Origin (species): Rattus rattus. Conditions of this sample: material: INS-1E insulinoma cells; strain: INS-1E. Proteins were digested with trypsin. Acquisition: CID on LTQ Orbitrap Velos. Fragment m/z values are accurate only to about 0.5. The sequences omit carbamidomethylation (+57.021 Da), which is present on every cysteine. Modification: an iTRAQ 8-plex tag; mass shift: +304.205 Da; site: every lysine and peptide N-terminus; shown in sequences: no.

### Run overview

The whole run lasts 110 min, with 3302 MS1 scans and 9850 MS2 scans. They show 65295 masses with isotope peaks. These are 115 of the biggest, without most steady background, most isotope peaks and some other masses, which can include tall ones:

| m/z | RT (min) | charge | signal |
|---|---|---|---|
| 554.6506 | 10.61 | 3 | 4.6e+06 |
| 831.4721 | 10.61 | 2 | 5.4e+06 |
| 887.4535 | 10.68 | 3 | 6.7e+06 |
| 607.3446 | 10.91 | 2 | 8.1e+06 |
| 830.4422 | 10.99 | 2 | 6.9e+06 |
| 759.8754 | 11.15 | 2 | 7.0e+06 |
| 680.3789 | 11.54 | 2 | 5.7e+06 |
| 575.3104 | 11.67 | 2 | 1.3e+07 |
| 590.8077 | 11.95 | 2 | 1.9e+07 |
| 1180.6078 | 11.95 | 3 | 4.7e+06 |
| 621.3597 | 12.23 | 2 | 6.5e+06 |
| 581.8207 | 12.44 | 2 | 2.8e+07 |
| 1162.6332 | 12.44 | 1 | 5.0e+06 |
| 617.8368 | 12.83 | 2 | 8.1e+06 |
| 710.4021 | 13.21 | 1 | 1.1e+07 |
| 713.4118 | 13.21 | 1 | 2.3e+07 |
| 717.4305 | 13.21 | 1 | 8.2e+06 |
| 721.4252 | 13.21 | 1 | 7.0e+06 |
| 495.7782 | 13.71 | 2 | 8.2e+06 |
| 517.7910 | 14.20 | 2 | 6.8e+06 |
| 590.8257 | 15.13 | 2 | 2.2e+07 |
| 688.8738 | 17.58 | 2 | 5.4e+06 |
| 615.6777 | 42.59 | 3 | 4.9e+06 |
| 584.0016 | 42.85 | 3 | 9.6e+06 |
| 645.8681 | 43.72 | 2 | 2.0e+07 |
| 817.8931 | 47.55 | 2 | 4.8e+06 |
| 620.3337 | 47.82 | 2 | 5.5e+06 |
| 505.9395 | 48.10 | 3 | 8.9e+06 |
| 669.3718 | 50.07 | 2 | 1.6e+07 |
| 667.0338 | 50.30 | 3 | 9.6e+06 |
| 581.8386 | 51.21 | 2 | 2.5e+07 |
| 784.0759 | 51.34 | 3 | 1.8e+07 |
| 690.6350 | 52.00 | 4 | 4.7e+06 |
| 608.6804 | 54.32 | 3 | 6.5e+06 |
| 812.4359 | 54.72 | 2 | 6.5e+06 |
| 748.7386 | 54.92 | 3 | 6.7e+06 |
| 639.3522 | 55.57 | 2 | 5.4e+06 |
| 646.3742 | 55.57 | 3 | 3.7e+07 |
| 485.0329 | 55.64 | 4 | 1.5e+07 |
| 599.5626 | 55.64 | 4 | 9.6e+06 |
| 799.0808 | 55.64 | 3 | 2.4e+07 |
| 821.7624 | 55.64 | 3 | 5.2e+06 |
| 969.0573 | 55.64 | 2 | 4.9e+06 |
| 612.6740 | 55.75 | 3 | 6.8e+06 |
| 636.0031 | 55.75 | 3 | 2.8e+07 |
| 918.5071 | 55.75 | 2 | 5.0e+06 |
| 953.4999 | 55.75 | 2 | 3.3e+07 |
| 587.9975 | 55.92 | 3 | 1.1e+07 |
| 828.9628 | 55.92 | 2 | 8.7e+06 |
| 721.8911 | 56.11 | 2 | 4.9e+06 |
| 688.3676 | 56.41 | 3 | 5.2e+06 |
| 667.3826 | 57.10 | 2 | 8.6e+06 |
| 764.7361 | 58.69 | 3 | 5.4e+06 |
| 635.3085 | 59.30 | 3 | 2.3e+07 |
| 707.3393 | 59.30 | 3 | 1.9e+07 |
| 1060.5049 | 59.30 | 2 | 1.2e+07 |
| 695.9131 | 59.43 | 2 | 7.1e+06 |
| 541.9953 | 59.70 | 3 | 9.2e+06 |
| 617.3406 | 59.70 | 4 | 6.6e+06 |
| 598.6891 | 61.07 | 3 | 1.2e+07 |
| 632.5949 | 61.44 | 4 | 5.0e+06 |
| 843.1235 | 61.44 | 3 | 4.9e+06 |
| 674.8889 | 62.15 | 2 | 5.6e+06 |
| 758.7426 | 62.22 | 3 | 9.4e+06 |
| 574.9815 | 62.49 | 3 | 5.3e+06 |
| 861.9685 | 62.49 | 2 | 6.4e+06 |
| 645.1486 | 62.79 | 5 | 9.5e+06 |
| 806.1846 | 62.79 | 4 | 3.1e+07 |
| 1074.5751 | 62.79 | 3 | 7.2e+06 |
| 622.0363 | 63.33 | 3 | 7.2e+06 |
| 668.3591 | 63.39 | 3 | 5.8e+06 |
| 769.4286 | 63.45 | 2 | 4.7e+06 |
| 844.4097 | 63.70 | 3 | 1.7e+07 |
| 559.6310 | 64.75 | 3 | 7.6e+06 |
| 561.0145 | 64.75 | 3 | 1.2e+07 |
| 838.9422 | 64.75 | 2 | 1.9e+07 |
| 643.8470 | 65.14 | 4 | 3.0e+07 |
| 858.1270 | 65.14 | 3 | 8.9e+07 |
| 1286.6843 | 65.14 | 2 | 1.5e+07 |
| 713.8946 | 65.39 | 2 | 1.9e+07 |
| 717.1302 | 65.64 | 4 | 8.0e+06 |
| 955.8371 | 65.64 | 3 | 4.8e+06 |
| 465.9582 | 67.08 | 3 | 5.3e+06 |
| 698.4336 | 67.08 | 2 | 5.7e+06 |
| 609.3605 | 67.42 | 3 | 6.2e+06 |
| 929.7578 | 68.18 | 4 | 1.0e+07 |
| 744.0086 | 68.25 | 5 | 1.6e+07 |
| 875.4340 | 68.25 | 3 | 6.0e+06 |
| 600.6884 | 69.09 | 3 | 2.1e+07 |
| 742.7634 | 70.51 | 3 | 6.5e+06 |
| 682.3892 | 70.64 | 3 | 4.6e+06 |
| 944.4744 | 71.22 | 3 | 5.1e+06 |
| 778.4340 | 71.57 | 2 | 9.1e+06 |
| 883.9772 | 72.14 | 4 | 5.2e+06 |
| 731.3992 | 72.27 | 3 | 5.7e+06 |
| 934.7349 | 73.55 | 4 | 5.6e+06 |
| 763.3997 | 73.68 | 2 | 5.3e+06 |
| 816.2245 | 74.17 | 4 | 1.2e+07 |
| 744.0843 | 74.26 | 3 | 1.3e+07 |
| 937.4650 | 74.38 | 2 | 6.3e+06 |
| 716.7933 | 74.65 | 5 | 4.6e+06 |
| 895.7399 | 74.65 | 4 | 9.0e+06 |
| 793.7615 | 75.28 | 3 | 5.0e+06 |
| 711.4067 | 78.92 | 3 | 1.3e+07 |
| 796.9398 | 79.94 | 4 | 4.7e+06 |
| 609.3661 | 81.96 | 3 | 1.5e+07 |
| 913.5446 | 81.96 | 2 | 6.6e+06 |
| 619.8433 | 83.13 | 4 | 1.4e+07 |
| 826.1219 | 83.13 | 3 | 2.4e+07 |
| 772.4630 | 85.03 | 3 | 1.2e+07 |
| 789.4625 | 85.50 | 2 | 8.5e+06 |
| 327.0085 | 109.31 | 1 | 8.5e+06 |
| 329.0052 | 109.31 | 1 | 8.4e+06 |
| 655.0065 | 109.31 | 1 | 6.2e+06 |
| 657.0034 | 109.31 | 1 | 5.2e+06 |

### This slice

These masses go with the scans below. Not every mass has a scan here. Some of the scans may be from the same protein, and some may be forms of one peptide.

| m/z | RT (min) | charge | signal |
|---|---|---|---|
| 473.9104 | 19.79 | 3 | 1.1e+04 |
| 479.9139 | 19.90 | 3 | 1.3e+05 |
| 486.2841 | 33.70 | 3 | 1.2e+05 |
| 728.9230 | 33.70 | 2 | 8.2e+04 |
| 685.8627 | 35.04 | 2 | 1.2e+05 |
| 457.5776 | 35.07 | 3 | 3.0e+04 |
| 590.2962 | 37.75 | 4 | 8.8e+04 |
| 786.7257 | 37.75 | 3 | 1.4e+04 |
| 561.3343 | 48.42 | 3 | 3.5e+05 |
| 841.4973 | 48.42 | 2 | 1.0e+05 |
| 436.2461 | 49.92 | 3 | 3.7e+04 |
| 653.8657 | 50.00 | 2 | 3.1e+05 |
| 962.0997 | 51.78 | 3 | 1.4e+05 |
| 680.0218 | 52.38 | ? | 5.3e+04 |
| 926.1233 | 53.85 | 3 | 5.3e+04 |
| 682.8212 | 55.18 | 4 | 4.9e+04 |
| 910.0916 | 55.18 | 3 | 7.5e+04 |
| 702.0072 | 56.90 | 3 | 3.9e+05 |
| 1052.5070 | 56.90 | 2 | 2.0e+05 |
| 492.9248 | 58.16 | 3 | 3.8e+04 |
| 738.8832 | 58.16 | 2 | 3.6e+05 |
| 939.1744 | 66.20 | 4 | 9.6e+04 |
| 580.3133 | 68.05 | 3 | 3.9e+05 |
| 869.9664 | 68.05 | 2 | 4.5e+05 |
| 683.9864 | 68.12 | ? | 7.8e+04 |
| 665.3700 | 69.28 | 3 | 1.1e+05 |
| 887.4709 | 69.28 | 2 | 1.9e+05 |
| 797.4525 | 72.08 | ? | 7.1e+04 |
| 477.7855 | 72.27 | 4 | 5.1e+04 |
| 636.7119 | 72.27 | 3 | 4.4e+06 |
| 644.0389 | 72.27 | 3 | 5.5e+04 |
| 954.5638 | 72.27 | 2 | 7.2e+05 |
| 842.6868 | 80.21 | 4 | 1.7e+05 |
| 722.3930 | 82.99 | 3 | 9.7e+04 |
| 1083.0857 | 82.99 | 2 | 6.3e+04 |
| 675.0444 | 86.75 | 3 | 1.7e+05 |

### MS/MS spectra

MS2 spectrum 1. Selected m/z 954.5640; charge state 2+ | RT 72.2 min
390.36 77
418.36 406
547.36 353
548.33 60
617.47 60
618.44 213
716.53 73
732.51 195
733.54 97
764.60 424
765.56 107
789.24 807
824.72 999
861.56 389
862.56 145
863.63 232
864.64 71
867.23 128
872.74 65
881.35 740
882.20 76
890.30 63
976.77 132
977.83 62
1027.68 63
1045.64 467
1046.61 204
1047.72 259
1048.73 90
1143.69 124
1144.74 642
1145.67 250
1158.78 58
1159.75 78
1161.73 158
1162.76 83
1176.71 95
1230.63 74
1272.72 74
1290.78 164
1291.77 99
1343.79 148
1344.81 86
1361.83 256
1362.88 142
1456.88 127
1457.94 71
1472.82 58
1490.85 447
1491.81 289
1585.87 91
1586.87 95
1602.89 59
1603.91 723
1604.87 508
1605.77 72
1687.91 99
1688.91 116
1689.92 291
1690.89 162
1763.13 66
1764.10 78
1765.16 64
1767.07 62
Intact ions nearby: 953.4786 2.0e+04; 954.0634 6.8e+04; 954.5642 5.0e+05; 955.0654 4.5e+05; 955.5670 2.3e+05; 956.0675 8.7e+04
Ions assigned:
mz,ion
764.60,y4
863.63,y5 +V
976.77,y6 +L
1047.72,y7 +A
1176.71,y8 +E
1290.78,y9 +N
1361.83,y10 +A
1490.85,y11 +E
418.36,b1 +I
547.36,b2 +E
618.44,b3 +A
732.51,b4 +N
861.56,b5 +E
1045.64,b7 +AL
1144.74,b8 +V
789.24,b9^2 +K
824.72,b10^2 +A
881.35,b11^2 +L
1158.78,y8-H2O
1159.75,y8-NH3
1272.72,y9-H2O
1343.79,y10-H2O
1472.82,y11-H2O
1027.68,b7-H2O
390.36,a1
548.33,b2 isotope
733.54,b4 isotope
765.56,y4 isotope
862.56,b5 isotope
864.64,y5 isotope
977.83,y6 isotope
1046.61,b7 isotope
1048.73,y7 isotope
1145.67,b8 isotope
1291.77,y9 isotope
1362.88,y10 isotope
1491.81,y11 isotope
Sequence: IEANEALVKALE (confident)

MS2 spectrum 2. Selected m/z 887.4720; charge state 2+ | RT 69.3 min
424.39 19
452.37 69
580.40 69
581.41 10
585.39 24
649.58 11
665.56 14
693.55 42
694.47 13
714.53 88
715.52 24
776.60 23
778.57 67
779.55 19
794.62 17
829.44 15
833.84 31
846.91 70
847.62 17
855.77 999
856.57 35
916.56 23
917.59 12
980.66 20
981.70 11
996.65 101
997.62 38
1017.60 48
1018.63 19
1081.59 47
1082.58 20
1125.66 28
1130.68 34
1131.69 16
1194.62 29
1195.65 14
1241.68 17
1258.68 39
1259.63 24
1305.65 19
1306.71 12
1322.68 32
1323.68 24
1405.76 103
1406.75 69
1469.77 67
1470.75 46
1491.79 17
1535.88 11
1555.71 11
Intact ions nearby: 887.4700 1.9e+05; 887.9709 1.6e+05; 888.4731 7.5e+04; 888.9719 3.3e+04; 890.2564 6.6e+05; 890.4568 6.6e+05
Ions assigned:
mz,ion
778.57,y6
1081.59,y9 +TSD
1194.62,y10 +L
1322.68,y11 +Q
452.37,b1 +F
580.40,b2 +Q
693.55,b3 +L
996.65,b6 +TSD
1125.66,b7 +E
776.60,b4-H2O
1469.77,b10-NH3
424.39,a1
581.41,b2 isotope
694.47,b3 isotope
779.55,y6 isotope
997.62,b6 isotope
1082.58,y9 isotope
1195.65,y10 isotope
1323.68,y11 isotope
1470.75,b10-NH3 isotope
Sequence: FQLTSDEM[Oxidation]TLLR (confident)

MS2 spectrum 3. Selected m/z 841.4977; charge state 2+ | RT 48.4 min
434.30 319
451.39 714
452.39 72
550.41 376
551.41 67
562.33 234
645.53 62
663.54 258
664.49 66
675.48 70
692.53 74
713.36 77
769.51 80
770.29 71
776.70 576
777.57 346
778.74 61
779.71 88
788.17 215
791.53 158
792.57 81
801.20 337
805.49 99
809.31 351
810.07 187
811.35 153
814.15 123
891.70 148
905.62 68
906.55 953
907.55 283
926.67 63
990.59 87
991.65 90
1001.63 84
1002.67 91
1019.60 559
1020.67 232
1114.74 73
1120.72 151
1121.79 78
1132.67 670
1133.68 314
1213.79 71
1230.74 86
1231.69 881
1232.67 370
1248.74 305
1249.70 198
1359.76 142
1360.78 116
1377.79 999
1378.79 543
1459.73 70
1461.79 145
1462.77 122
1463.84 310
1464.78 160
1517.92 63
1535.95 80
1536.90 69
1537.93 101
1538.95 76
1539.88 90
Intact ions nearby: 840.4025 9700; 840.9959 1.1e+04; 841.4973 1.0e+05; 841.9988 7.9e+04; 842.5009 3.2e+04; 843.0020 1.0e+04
Ions assigned:
mz,ion
451.39,y1 +K
550.41,y2 +V
663.54,y3 +I
776.70,y4 +L
891.70,y5 +D
1120.72,y7 +TQ
1248.74,y8 +Q
434.30,b1 +E
562.33,b2 +Q
791.53,b4 +TQ
906.55,b5 +D
1132.67,b7 +LI
1231.69,b8 +V
1002.67,y6-NH3
1230.74,y8-H2O
1114.74,b7-H2O
1213.79,b8-H2O
1001.63,b6-H2O or y6-H2O
1019.60,y6 or b6
452.39,y1 isotope
551.41,y2 isotope
664.49,y3 isotope
777.57,y4 isotope
792.57,b4 isotope
907.55,b5 isotope
1121.79,y7 isotope
1133.68,b7 isotope
1232.67,b8 isotope
1249.70,y8 isotope
Sequence: EQTQDLIVK (confident)

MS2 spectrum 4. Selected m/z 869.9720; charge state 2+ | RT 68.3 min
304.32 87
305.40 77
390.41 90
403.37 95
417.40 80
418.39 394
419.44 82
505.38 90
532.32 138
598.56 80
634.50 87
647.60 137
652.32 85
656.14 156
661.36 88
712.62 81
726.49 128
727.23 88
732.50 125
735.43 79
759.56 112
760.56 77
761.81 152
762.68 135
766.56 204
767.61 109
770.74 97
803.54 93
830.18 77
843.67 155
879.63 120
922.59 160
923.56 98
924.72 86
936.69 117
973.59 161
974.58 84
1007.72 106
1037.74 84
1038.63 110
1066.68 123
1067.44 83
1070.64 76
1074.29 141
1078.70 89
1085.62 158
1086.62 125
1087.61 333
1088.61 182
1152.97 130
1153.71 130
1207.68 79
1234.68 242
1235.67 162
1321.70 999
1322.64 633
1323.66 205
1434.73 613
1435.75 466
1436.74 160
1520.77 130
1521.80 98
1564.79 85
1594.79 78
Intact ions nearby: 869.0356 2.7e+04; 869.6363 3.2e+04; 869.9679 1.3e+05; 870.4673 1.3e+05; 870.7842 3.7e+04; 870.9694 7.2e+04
Ions assigned:
mz,ion
304.32,y2 +ER
403.37,y3 +V
532.32,y4 +E
661.36,y5 +E
732.50,y6 +A
803.54,y7 +A
973.59,y9 +LG
1087.61,y10 +N
1234.68,y11 +F
1321.70,y12 +S
418.39,b1 +I
505.38,b2 +S
766.56,b4 +FN
879.63,b5 +L
936.69,b6 +G
1007.72,b7 +A
1078.70,b8 +A
1207.68,b9 +E
1564.79,b12 +EVE
1070.64,y10-NH3
634.50,b3-H2O
390.41,a1
652.32,b3 or y12-H2O^2
419.44,b1 isotope
767.61,b4 isotope
974.58,y9 isotope
1088.61,y10 isotope
1235.67,y11 isotope
1322.64,y12 isotope
Sequence: ISFNLGAAEEVER (fairly confident)

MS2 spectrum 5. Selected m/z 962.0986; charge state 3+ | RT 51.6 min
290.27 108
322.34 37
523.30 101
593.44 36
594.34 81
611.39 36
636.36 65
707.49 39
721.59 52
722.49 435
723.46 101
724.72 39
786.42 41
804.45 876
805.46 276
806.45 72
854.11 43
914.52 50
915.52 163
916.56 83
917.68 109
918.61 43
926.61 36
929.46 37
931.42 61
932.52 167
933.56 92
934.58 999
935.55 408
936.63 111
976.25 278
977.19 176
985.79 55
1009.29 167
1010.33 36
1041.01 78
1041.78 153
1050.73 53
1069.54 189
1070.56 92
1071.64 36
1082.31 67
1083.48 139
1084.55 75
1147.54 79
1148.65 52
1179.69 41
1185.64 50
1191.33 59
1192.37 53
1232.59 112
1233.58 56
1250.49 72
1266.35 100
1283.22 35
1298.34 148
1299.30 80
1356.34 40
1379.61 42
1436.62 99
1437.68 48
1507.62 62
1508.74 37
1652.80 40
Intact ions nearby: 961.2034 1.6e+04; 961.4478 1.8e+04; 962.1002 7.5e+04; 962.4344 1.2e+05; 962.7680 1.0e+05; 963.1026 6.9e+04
Ions assigned:
mz,ion
290.27,y2 +DR
636.36,y6
707.49,y7 +A
804.45,y8 +P
932.52,y9 +Q
1069.54,y10 +H
1232.59,y11 +Y
1379.61,y12 +F
1436.62,y13 +G
1507.62,y14 +A
854.11,y16^2 +AQ
976.25,y18^2 +PM[Oxidation]
1082.31,y20^2 +PD
523.30,b1 +W[Dioxidation]
594.34,b2 +A
722.49,b3 +Q
934.58,b5 +PD
1652.80,b12
1041.01,b15^2 +YHQ
1298.34,b21^2
786.42,y8-H2O
914.52,y9-H2O
915.52,y9-NH3
723.46,b3 isotope
805.46,y8 isotope
933.56,y9 isotope
935.55,b5 isotope
1070.56,y10 isotope
1233.58,y11 isotope
1437.68,y13 isotope
1508.74,y14 isotope
Sequence: W[Dioxidation]AQPDPM[Oxidation]AQAGFYHQPASSGDDR (leaning); else W[Dioxidation]AQPDP[Oxidation]MAQAGFYHQPASSGDDR (doubtful)

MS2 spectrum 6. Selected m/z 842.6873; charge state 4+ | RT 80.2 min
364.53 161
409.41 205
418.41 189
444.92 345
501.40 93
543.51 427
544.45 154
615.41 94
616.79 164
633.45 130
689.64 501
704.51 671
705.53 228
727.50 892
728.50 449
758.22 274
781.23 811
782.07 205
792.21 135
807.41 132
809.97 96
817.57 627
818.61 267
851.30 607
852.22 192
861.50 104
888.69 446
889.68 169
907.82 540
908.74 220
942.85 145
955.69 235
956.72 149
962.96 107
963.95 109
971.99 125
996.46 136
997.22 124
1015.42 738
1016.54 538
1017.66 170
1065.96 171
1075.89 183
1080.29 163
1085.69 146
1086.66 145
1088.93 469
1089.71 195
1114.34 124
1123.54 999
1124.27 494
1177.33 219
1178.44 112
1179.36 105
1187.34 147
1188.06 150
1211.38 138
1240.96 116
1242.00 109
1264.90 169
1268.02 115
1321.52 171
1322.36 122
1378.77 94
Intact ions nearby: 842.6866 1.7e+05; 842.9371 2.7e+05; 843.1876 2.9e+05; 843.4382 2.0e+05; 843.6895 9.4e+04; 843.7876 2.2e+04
Ions assigned: nothing assigned
Sequence: unidentified

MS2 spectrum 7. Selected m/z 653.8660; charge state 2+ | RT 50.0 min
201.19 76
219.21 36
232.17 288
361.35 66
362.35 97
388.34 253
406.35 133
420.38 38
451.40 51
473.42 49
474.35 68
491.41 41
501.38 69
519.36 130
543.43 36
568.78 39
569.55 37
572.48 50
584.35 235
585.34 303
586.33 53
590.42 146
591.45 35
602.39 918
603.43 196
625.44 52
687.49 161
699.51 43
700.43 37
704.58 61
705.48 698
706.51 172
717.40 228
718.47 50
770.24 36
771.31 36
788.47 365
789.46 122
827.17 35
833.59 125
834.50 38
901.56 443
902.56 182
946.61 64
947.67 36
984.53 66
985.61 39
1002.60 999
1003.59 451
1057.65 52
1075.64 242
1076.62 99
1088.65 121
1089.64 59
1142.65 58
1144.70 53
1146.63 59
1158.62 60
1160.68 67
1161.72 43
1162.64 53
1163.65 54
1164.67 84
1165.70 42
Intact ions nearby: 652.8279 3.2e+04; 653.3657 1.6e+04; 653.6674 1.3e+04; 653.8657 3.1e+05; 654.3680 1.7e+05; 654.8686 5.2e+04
Ions assigned:
mz,ion
232.17,y2 +GR
361.35,y3 +E
474.35,y4 +L
602.39,y5 +Q
717.40,y6 +D
788.47,y7 +A
901.56,y8 +L
451.40,y8^2
406.35,b1 +T
519.36,b2 +L
590.42,b3 +A
705.48,b4 +D
833.59,b5 +Q
946.61,b6 +L
1075.64,b7 +E
584.35,y5-H2O
585.34,y5-NH3
501.38,b2-H2O
572.48,b3-H2O
687.49,b4-H2O
1057.65,b7-H2O
491.41,a2
586.33,y5-NH3 isotope
591.45,b3 isotope
603.43,y5 isotope
706.51,b4 isotope
718.47,y6 isotope
789.46,y7 isotope
834.50,b5 isotope
902.56,y8 isotope
947.67,b6 isotope
1076.62,b7 isotope
Sequence: TLADQLEGR (confident)

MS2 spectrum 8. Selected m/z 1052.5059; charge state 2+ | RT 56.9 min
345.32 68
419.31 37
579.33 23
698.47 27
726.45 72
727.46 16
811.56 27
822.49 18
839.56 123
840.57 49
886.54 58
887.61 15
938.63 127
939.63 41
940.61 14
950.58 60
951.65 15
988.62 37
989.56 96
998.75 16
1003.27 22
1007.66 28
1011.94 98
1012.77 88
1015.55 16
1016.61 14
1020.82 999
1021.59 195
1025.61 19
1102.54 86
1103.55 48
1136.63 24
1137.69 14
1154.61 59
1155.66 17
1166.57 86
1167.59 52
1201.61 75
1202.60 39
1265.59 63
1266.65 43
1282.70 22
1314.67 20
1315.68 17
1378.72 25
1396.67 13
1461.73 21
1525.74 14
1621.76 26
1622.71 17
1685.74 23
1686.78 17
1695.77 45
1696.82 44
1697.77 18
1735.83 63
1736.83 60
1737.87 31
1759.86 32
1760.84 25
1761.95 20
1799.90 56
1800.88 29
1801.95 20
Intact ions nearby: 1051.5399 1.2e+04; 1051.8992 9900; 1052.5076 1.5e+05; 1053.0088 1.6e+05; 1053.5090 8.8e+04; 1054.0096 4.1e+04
Ions assigned:
mz,ion
345.32,y3 +IGR
950.58,y9
1166.57,y11 +SE
1685.74,y15
419.31,b1 +N
579.33,b2 +C
726.45,b3 +F
839.56,b4 +I
938.63,b5 +V
1025.61,b6 +S
1154.61,b7 +E
1282.70,b9 +GA
1396.67,b10 +N
1759.86,b13 +TM[Oxidation]D
1007.66,b6-H2O
1136.63,b7-H2O
698.47,a3
811.56,a4
727.46,b3 isotope
840.57,b4 isotope
939.63,b5 isotope
951.65,y9 isotope
1155.66,b7 isotope
1167.59,y11 isotope
1686.78,y15 isotope
1760.84,b13 isotope
Sequence: NCFIVSEGANTM[Oxidation]DIGR (confident)

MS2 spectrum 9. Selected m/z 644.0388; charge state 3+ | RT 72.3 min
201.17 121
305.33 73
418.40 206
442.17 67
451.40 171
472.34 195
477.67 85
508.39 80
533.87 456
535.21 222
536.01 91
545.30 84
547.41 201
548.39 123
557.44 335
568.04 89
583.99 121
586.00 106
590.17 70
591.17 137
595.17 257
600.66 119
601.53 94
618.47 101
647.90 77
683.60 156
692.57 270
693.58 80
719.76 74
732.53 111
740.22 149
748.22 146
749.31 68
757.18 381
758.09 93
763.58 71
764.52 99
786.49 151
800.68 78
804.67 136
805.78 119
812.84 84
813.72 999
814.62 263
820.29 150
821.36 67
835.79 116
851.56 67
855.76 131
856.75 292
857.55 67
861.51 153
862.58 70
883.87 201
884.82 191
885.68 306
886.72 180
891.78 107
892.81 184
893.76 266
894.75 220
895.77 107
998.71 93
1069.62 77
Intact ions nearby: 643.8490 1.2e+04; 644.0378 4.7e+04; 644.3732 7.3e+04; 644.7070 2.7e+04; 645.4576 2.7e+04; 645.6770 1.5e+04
Ions assigned: nothing assigned
Sequence: no confident match

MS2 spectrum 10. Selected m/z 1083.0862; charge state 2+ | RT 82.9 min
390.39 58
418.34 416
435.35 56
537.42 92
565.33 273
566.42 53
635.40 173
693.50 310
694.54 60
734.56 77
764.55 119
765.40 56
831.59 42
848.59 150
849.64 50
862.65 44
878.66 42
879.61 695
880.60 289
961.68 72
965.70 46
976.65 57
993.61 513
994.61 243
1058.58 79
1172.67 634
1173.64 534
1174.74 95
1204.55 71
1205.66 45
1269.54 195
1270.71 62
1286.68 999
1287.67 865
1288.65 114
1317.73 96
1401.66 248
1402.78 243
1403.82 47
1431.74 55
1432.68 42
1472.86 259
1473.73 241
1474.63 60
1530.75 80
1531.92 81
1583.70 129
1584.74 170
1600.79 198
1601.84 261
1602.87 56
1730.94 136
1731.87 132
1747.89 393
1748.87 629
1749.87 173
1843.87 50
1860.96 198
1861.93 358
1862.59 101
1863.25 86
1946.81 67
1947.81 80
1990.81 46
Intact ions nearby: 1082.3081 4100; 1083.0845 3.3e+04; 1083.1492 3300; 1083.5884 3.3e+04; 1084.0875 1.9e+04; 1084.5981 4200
Ions assigned:
mz,ion
435.35,y3 +FLR
635.40,y5 +AE
734.56,y6 +V
848.59,y7 +N
961.68,y8 +L
1172.67,y10 +PN
1286.68,y11 +N
1401.66,y12 +D
1472.86,y13 +A
1600.79,y14 +Q
1747.89,y15 +F
418.34,b1 +L
565.33,b2 +F
693.50,b3 +Q
764.55,b4 +A
879.61,b5 +D
993.61,b6 +N
1204.55,b8 +PN
1317.73,b9 +L
1431.74,b10 +N
1530.75,b11 +V
1601.84,b12 +A
1730.94,b13 +E
831.59,y7-NH3
1058.58,y9-NH3
1269.54,y11-NH3
862.65,b5-NH3
976.65,b6-NH3
1584.74,b12-NH3
1860.96,b14-NH3
390.39,a1
537.42,a2
965.70,a6
1583.70,b12-H2O or y14-NH3
566.42,b2 isotope
694.54,b3 isotope
765.40,b4 isotope
849.64,y7 isotope
880.60,b5 isotope
994.61,b6 isotope
1173.64,y10 isotope
1205.66,b8 isotope
1270.71,y11-NH3 isotope
1287.67,y11 isotope
1402.78,y12 isotope
1432.68,b10 isotope
1473.73,y13 isotope
1531.92,b11 isotope
1602.87,b12 isotope
1731.87,b13 isotope
Sequence: LFQADNPNLNVAEFLR (confident)

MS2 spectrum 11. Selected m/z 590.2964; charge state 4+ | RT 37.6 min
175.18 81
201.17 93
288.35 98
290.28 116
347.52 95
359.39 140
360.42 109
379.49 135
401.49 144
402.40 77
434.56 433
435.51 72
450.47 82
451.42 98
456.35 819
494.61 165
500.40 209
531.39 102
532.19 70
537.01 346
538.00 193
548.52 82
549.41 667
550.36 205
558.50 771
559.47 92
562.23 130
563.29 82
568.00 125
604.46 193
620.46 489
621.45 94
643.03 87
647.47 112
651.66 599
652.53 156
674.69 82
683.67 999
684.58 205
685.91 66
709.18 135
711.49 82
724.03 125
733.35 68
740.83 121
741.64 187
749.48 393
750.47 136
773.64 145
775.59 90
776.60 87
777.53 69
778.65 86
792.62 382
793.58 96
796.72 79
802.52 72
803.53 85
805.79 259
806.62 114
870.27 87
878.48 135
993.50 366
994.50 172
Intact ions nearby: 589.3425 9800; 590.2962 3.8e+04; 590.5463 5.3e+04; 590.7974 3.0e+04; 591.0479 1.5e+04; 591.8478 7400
Ions assigned:
mz,ion
175.18,y1 +R
288.35,y2 +L
401.49,y3 +L
500.40,y4 +V
647.47,y5 +M[Oxidation]
775.59,y6 +Q
683.67,y11^2
456.35,y11^3
805.79,y13^2 +ED
870.27,y14^2 +E
549.41,b2 +ED
620.46,b3 +A
749.48,b4 +E
878.48,b5 +E
993.50,b6 +D
724.03,b10^2
792.62,b11^2 +H
796.72,y13-H2O^2
531.39,b2-H2O
550.36,b2 isotope
621.45,b3 isotope
750.47,b4 isotope
994.50,b6 isotope
Sequence: EDAEEDPERAHQM[Oxidation]VLLR (confident)

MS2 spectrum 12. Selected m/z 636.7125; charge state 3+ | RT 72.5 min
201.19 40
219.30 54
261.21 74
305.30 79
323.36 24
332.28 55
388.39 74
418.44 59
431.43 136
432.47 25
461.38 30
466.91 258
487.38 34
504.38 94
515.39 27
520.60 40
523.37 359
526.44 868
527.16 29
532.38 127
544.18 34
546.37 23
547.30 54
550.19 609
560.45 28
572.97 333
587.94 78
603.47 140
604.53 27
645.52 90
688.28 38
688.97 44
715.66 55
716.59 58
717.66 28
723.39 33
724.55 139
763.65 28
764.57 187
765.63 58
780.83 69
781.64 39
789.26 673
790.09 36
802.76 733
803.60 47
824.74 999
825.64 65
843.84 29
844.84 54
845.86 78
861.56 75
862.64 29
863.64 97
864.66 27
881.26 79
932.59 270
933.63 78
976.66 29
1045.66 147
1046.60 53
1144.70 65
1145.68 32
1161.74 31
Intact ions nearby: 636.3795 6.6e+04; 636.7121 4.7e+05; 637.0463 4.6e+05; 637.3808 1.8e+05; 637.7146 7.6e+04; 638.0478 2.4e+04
Same neutral mass as scan 1, at another charge and at about the same time. Recurring here: that scan's b7, b8, b9^2, b10^2, b11^2, y4, y5 and y6.
Ions assigned:
mz,ion
261.21,y2 +LE
332.28,y3 +A
764.57,y4 +K
863.64,y5 +V
976.66,y6 +L
418.44,b1 +I
861.56,b5
431.43,b5^2
932.59,b6 +A
466.91,b6^2
1045.66,b7 +L
523.37,b7^2
1144.70,b8 +V
572.97,b8^2
789.26,b9^2 +K
824.74,b10^2 +A
881.26,b11^2 +L
765.63,y4 isotope
862.64,b5 isotope
864.66,y5 isotope
933.63,b6 isotope
1046.60,b7 isotope
1145.68,b8 isotope
Sequence: IEANEALVKALE (confident)

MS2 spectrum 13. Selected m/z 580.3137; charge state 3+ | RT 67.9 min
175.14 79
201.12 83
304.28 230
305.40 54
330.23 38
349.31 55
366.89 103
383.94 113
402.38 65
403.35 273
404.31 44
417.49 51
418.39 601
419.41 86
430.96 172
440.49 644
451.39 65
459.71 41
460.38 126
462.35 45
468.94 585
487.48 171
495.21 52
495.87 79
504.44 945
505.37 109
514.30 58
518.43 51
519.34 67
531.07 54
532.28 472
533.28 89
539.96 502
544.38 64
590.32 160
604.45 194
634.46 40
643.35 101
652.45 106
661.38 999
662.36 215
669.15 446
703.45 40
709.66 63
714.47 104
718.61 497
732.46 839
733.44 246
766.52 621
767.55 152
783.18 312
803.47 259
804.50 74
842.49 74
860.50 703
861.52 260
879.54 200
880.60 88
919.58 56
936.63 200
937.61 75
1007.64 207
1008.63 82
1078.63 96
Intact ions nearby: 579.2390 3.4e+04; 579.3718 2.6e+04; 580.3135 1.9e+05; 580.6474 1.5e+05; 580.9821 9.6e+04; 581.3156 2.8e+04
Same neutral mass as scan 4, in a different charge state and at about the same time. Shared peaks include scan 4's b7, b8, y2, y3, y4, y5, y6 and y7.
Ions assigned:
mz,ion
175.14,y1 +R
304.28,y2 +E
403.35,y3 +V
532.28,y4 +E
661.38,y5 +E
732.46,y6 +A
366.89,y6^2
803.47,y7 +A
402.38,y7^2
860.50,y8 +G
430.96,y8^2
544.38,y10^2 +NL
418.39,b1 +I
652.45,b3 +SF
766.52,b4 +N
383.94,b4^2
879.54,b5 +L
440.49,b5^2
936.63,b6 +G
468.94,b6^2
1007.64,b7 +A
504.44,b7^2
1078.63,b8 +A
539.96,b8^2
604.45,b9^2 +E
669.15,b10^2 +E
718.61,b11^2 +V
783.18,b12^2 +E
514.30,y4-H2O
643.35,y5-H2O
842.49,y8-H2O
634.46,b3-H2O
919.58,b6-NH3
531.07,b8-H2O^2
709.66,b11-H2O^2
487.48,y9^2 or b2-H2O
404.31,y3 isotope
419.41,b1 isotope
533.28,y4 isotope
662.36,y5 isotope
733.44,y6 isotope
767.55,b4 isotope
804.50,y7 isotope
861.52,y8 isotope
880.60,b5 isotope
937.61,b6 isotope
1008.63,b7 isotope
Sequence: ISFNLGAAEEVER (confident)

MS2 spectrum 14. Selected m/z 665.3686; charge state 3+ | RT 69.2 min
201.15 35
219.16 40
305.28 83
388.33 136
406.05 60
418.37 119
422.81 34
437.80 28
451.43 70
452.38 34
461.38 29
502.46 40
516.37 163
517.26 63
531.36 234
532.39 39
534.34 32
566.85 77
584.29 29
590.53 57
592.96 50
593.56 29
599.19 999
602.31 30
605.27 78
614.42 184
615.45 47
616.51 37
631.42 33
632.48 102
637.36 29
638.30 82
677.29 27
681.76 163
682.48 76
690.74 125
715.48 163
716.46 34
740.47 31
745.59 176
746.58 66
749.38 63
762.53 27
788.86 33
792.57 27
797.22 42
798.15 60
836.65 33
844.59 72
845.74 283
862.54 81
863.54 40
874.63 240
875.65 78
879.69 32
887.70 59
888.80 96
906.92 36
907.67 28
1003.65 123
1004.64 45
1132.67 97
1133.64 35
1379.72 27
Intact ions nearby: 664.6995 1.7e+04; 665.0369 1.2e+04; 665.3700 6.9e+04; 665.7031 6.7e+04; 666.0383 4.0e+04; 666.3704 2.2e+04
Ions assigned:
mz,ion
614.42,y2 +KY
715.48,y3 +T
862.54,y4 +M[Oxidation]
788.86,y10^2
418.37,b1 +L
531.36,b2 +I
632.48,b3 +T
745.59,b4 +L
874.63,b5 +E
437.80,b5^2
1003.65,b6 +E
502.46,b6^2
1132.67,b7 +E
566.85,b7^2
690.74,b9^2 +M[Oxidation]T
844.59,y4-H2O
631.42,b8-H2O^2
681.76,y8^2 or b9-H2O^2
532.39,b2 isotope
615.45,y2 isotope
716.46,y3 isotope
746.58,b4 isotope
863.54,y4 isotope
875.65,b5 isotope
1004.64,b6 isotope
1133.64,b7 isotope
Sequence: LITLEEEM[Oxidation]TKY (confident)

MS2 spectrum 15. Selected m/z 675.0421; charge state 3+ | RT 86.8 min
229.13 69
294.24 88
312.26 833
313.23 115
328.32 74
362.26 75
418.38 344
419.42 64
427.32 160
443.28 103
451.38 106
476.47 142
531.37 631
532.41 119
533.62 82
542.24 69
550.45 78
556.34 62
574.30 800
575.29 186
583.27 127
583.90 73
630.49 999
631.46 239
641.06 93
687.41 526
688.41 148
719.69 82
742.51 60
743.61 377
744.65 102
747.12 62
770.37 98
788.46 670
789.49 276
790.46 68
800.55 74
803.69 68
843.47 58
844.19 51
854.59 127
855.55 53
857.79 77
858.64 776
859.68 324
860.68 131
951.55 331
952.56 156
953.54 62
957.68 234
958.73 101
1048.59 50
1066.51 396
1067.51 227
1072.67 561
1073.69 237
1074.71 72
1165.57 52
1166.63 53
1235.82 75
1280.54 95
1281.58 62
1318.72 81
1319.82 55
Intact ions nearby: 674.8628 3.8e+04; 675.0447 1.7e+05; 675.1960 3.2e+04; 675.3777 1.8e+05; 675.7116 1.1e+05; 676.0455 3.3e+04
Ions assigned:
mz,ion
312.26,y2 +HR
427.32,y3 +D
574.30,y4 +F
687.41,y5 +L
788.46,y6 +T
951.55,y7 +Y
476.47,y7^2
1066.51,y8 +D
1165.57,y9 +V
583.27,y9^2
1280.54,y10 +D
641.06,y10^2
747.12,y12^2 +VL
803.69,y13^2 +L
418.38,b1 +L
531.37,b2 +L
630.49,b3 +V
743.61,b4 +L
858.64,b5 +D
957.68,b6 +V
1072.67,b7 +D
1235.82,b8 +Y
294.24,y2-H2O
556.34,y4-H2O
770.37,y6-H2O
1048.59,y8-H2O
1318.72,b9-H2O
419.42,b1 isotope
532.41,b2 isotope
575.29,y4 isotope
631.46,b3 isotope
688.41,y5 isotope
744.65,b4 isotope
789.49,y6 isotope
859.68,b5 isotope
952.56,y7 isotope
958.73,b6 isotope
1067.51,y8 isotope
1073.69,b7 isotope
1281.58,y10 isotope
1319.82,b9-H2O isotope
Sequence: LLVLDVDYTLFDHR (confident)

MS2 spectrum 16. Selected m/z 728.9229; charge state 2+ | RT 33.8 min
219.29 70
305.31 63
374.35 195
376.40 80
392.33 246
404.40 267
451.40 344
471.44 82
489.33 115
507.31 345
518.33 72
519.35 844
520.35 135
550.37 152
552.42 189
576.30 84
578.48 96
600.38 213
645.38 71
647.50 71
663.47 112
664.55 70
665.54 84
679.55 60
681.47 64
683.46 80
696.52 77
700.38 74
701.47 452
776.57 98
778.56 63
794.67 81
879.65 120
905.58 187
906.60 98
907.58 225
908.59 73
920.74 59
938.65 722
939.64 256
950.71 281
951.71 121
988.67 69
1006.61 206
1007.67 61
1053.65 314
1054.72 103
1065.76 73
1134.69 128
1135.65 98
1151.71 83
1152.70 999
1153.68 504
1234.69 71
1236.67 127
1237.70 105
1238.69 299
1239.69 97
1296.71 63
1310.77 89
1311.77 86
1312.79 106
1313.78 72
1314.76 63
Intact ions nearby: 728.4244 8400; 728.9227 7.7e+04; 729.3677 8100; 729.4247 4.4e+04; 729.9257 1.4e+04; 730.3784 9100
Ions assigned:
mz,ion
451.40,y1 +K
679.55,y3 +EV
879.65,y5 +SL
950.71,y6 +A
1065.76,y7 +D
392.33,b1 +S
507.31,b2 +D
578.48,b3 +A
665.54,b4 +S
778.56,b5 +L
907.58,b6 +E
1006.61,b7 +V
489.33,b2-H2O
647.50,b4-H2O
988.67,b7-H2O
550.37,a3 or y2
908.59,b6 isotope
951.71,y6 isotope
1007.67,b7 isotope
Sequence: SDASLEVK (confident)

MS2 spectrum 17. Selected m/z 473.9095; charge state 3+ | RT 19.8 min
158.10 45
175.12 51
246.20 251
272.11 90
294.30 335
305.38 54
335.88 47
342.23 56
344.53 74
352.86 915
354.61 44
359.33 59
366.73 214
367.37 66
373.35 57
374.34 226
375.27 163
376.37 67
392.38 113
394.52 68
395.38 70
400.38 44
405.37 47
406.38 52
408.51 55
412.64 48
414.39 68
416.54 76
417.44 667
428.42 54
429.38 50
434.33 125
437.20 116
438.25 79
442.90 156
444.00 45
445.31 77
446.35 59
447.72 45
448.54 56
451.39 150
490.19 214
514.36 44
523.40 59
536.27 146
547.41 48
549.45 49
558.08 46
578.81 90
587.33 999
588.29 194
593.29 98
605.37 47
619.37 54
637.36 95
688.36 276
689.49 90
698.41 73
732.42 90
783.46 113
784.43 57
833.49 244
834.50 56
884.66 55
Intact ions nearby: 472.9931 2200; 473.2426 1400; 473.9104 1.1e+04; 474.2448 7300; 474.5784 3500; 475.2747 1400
Ions assigned:
mz,ion
175.12,y1 +R
246.20,y2 +A
375.27,y3 +E
490.19,y4 +D
587.33,y5 +P
294.30,y5^2
688.36,y6 +T
442.90,y8^2 +T[Dehydrated]I
536.27,b2 +CA
619.37,b3 +T[Dehydrated]
732.42,b4 +I
366.73,b4^2
833.49,b5 +T
417.44,b5^2
523.40,b7^2 +PD
158.10,y1-NH3
783.46,y7-H2O
392.38,y7-H2O^2
578.81,b8-H2O^2
437.20,a1
588.29,y5 isotope
689.49,y6 isotope
834.50,b5 isotope
Sequence: CAT[Dehydrated]ITPDEAR (leaning)

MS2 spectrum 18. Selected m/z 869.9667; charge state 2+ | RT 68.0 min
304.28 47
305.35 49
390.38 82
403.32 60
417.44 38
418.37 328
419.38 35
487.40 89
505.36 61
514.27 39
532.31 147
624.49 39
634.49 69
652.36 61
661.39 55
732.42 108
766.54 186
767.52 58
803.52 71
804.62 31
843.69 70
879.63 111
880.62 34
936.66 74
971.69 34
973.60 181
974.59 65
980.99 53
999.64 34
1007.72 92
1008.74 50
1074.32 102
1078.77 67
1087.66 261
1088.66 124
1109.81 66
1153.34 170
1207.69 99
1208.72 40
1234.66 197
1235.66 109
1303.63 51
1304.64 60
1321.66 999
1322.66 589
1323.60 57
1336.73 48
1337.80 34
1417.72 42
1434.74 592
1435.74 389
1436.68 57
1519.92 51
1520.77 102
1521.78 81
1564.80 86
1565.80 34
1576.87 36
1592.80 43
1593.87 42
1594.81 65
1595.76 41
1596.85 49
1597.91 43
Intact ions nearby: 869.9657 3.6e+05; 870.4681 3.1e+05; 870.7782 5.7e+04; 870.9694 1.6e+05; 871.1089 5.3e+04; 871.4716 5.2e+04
Same neutral mass as scan 13, at another charge and at about the same time. Recurring here: that scan's b7, b8, y2, y3, y4, y5, y6 and y7.
Ions assigned:
mz,ion
304.28,y2 +ER
403.32,y3 +V
532.31,y4 +E
661.39,y5 +E
732.42,y6 +A
803.52,y7 +A
973.60,y9 +LG
1087.66,y10 +N
1234.66,y11 +F
1321.66,y12 +S
418.37,b1 +I
505.36,b2 +S
766.54,b4 +FN
879.63,b5 +L
936.66,b6 +G
1007.72,b7 +A
1078.77,b8 +A
1207.69,b9 +E
1336.73,b10 +E
1564.80,b12 +VE
514.27,y4-H2O
1303.63,y12-H2O
1304.64,y12-NH3
487.40,b2-H2O
634.49,b3-H2O
390.38,a1
624.49,a3
419.38,b1 isotope
767.52,b4 isotope
804.62,y7 isotope
880.62,b5 isotope
974.59,y9 isotope
1008.74,b7 isotope
1088.66,y10 isotope
1208.72,b9 isotope
1235.66,y11 isotope
1322.66,y12 isotope
1337.80,b10 isotope
1565.80,b12 isotope
Sequence: ISFNLGAAEEVER (confident)

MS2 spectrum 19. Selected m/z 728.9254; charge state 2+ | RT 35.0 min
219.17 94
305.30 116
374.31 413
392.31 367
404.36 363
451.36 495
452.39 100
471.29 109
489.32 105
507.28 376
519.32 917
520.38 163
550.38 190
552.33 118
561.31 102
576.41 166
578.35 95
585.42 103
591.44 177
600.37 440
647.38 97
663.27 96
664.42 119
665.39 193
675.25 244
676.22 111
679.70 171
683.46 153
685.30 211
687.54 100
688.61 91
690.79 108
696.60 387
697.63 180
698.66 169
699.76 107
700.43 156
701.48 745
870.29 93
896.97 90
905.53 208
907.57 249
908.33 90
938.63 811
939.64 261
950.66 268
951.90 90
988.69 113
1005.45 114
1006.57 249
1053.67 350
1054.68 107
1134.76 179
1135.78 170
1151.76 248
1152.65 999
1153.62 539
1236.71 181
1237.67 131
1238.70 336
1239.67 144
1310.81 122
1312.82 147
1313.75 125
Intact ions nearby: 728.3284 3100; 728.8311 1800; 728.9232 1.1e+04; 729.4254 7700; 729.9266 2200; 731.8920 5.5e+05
The same precursor as scan 16. The peaks in common include scan 16's b1, b2, b3, b4, b6, b7, y1 and y6.
Ions assigned:
mz,ion
451.36,y1 +K
950.66,y6
392.31,b1 +S
507.28,b2 +D
578.35,b3 +A
665.39,b4 +S
907.57,b6 +LE
1006.57,b7 +V
489.32,b2-H2O
647.38,b4-H2O
550.38,y2 or a3
452.39,y1 isotope
Sequence: SDASLEVK (fairly confident)

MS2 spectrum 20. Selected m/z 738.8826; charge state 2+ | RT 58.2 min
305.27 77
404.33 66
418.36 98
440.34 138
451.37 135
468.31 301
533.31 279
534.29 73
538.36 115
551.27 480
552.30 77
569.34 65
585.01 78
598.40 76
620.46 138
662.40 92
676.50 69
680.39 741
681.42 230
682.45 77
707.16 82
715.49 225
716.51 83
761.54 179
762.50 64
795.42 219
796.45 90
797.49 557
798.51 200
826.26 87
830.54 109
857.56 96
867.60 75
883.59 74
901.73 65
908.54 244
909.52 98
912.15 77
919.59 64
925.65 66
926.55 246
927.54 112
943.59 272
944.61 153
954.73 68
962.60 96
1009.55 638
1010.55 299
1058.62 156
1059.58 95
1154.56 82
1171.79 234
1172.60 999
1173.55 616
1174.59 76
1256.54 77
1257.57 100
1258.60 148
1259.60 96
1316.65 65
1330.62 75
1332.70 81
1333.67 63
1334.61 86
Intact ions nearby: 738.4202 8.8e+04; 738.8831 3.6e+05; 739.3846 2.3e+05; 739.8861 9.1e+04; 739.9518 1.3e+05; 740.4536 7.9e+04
Ions assigned:
mz,ion
404.33,y4
551.27,y5 +F
680.39,y6 +E
795.42,y7 +D
908.54,y8 +L
1009.55,y9 +T
468.31,b1 +Y
569.34,b2 +T
682.45,b3 +L
797.49,b4 +D
926.55,b5 +E
533.31,y5-H2O
662.40,y6-H2O
440.34,a1
681.42,y6 isotope
796.45,y7 isotope
798.51,b4 isotope
909.52,y8 isotope
927.54,b5 isotope
1010.55,y9 isotope
Sequence: YTLDEFGTAR (confident)

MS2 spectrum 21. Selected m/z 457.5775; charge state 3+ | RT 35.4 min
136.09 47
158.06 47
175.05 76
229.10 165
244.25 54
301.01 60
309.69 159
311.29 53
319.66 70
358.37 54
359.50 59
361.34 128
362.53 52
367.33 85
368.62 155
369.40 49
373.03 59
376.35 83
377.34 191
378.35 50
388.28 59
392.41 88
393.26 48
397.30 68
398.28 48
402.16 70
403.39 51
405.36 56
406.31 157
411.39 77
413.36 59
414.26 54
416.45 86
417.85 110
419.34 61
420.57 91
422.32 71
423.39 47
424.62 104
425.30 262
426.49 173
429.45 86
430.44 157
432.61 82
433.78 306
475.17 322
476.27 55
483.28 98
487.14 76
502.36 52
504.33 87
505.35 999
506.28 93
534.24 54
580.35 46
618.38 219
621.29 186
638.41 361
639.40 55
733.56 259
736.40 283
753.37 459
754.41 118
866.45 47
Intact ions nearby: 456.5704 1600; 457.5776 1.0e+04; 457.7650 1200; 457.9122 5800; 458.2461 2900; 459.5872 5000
Ions assigned:
mz,ion
175.05,y1 +R
361.34,y3 +GE
475.17,y4 +N
638.41,y5 +Y
319.66,y5^2
753.37,y6 +D
377.34,y6^2
866.45,y7 +I
433.78,y7^2
483.28,y8^2 +V
406.31,b1 +T
505.35,b2 +V
618.38,b3 +I
733.56,b4 +D
367.33,b4^2
621.29,y5-NH3
136.09,immonium Y
476.27,y4 isotope
506.28,b2 isotope
639.40,y5 isotope
754.41,y6 isotope
Sequence: TVIDYNGER (confident)

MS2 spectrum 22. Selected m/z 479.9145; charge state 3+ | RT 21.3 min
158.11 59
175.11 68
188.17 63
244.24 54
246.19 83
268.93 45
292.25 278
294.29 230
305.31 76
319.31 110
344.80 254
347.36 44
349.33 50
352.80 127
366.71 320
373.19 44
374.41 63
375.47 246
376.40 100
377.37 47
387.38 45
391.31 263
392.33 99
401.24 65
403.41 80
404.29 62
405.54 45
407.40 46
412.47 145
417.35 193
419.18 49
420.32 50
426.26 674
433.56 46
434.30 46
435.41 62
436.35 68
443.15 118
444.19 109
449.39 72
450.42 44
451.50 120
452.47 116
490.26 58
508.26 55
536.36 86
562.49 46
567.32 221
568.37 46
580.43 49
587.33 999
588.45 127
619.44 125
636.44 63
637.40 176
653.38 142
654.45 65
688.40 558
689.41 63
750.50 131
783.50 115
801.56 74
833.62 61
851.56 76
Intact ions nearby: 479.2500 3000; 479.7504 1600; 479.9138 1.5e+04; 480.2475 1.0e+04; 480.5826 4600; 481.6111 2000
Ions assigned:
mz,ion
175.11,y1 +R
246.19,y2 +A
188.17,y3^2 +E
490.26,y4 +D
587.33,y5 +P
294.29,y5^2
688.40,y6 +T
344.80,y6^2
801.56,y7 +I
401.24,y7^2
536.36,b2 +CA
637.40,b3 +T
750.50,b4 +I
851.56,b5 +T
426.26,b5^2
158.11,y1-NH3
783.50,y7-H2O
619.44,b3-H2O
417.35,b5-H2O^2
508.26,a2
588.45,y5 isotope
689.41,y6 isotope
Sequence: CATITPDEAR (confident)

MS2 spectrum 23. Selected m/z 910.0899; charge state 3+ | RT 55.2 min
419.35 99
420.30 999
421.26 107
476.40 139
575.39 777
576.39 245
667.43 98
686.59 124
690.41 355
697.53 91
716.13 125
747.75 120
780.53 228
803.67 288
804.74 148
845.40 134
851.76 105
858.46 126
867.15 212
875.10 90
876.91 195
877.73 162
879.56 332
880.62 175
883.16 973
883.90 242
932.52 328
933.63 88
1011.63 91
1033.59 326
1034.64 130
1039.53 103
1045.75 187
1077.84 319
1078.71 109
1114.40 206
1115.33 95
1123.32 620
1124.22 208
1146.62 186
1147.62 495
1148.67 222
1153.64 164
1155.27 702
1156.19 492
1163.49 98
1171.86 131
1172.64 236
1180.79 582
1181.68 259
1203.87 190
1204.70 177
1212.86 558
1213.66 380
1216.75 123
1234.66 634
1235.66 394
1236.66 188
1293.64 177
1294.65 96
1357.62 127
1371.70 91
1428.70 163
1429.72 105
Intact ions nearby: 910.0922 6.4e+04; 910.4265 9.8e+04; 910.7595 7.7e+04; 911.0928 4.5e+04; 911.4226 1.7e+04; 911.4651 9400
Ions assigned:
mz,ion
476.40,y4
575.39,y5 +V
690.41,y6 +D
932.52,y8 +EI
1033.59,y9 +T
1147.62,y10 +N
1234.66,y11 +S
1371.70,y12 +H
686.59,y12^2
1428.70,y13 +G
845.40,y15^2 +NM[Oxidation]
1155.27,y20^2
420.30,b1 +N[Deamidated]
667.43,b3 +SC
879.56,b5 +IV
1039.53,b6 +C
1153.64,b7 +N
1357.62,b9 +M[Oxidation]G
747.75,b10^2 +H
1077.84,b16^2
421.26,b1 isotope
576.39,y5 isotope
880.62,b5 isotope
933.63,y8 isotope
1034.64,y9 isotope
1148.67,y10 isotope
1235.66,y11 isotope
1429.72,y13 isotope
Sequence: N[Deamidated]SCIVCNM[Oxidation]GHSNTEIDVTSLR (confident)

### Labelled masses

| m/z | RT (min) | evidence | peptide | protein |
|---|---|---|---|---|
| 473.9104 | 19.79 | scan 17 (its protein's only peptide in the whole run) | CAT[Dehydrated]ITPDEAR (uncertain) | Idh2, if the peptide is right (rests on one peptide) |
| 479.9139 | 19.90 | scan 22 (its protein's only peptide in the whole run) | CATITPDEAR | Idh2 (rests on one peptide) |
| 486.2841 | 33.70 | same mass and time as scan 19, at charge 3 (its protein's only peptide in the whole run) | SDASLEVK | Map7d2 (rests on one peptide) |
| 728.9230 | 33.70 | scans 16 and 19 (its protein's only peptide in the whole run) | SDASLEVK | Map7d2 (rests on one peptide) |
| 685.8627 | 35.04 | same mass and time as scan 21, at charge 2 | TVIDYNGER | P4hb |
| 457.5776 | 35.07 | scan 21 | TVIDYNGER | P4hb |
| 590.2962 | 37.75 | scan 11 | EDAEEDPERAHQM[Oxidation]VLLR | Nup107 |
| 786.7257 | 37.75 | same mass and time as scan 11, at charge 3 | EDAEEDPERAHQM[Oxidation]VLLR | Nup107 |
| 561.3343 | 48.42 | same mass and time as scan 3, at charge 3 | EQTQDLIVK | Cog6 |
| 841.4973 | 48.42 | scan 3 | EQTQDLIVK | Cog6 |
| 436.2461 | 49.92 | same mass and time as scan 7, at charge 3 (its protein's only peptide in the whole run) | TLADQLEGR | Riox2 (rests on one peptide) |
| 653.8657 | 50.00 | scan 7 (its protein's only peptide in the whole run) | TLADQLEGR | Riox2 (rests on one peptide) |
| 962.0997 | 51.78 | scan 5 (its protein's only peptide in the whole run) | W[Dioxidation]AQPDPM[Oxidation]AQAGFYHQPASSGDDR (site uncertain) | Birc6 (rests on one peptide) |
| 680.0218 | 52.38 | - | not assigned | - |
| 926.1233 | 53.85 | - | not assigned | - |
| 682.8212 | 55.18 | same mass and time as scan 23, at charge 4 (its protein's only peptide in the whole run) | N[Deamidated]SCIVCNM[Oxidation]GHSNTEIDVTSLR | Ahcyl1 (rests on one peptide) |
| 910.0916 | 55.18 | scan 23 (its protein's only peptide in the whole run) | N[Deamidated]SCIVCNM[Oxidation]GHSNTEIDVTSLR | Ahcyl1 (rests on one peptide) |
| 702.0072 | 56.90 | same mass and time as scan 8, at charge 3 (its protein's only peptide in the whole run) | NCFIVSEGANTM[Oxidation]DIGR | Hacl1 (rests on one peptide) |
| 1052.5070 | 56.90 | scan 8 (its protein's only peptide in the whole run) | NCFIVSEGANTM[Oxidation]DIGR | Hacl1 (rests on one peptide) |
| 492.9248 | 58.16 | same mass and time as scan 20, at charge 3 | YTLDEFGTAR | Cog6 |
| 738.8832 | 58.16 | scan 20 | YTLDEFGTAR | Cog6 |
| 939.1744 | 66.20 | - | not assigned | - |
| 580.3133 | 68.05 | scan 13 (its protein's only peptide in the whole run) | ISFNLGAAEEVER | Phactr1 (rests on one peptide) |
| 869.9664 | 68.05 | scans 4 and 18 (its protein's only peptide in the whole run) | ISFNLGAAEEVER | Phactr1 (rests on one peptide) |
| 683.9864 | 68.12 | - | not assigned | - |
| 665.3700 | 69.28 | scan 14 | LITLEEEM[Oxidation]TKY | P4hb |
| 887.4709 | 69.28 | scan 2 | FQLTSDEM[Oxidation]TLLR | Cog6 |
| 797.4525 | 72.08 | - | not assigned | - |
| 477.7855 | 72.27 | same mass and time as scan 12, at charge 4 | IEANEALVKALE | Atp5f1d |
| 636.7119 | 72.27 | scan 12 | IEANEALVKALE | Atp5f1d |
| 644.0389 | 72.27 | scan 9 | not assigned | - |
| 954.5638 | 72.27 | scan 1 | IEANEALVKALE | Atp5f1d |
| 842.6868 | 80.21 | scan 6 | not assigned | - |
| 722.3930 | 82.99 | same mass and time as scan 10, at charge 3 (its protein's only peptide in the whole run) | LFQADNPNLNVAEFLR | Zcchc18 (rests on one peptide) |
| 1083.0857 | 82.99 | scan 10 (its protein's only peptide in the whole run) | LFQADNPNLNVAEFLR | Zcchc18 (rests on one peptide) |
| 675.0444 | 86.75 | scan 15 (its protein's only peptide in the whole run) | LLVLDVDYTLFDHR | Ublcp1 (rests on one peptide) |

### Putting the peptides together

- Scans 2, 3 and 20: 3 peptides of Conserved oligomeric Golgi complex subunit 6 (Cog6, Q68FP9, Rattus norvegicus). These scans cover residues 127-135, 160-171 and 264-273 of its 657 residues.
- Scans 14 and 21: 2 peptides of Protein disulfide-isomerase (P4hb, P04785, Rattus norvegicus). These scans cover residues 319-329 and 455-463 of its 509 residues.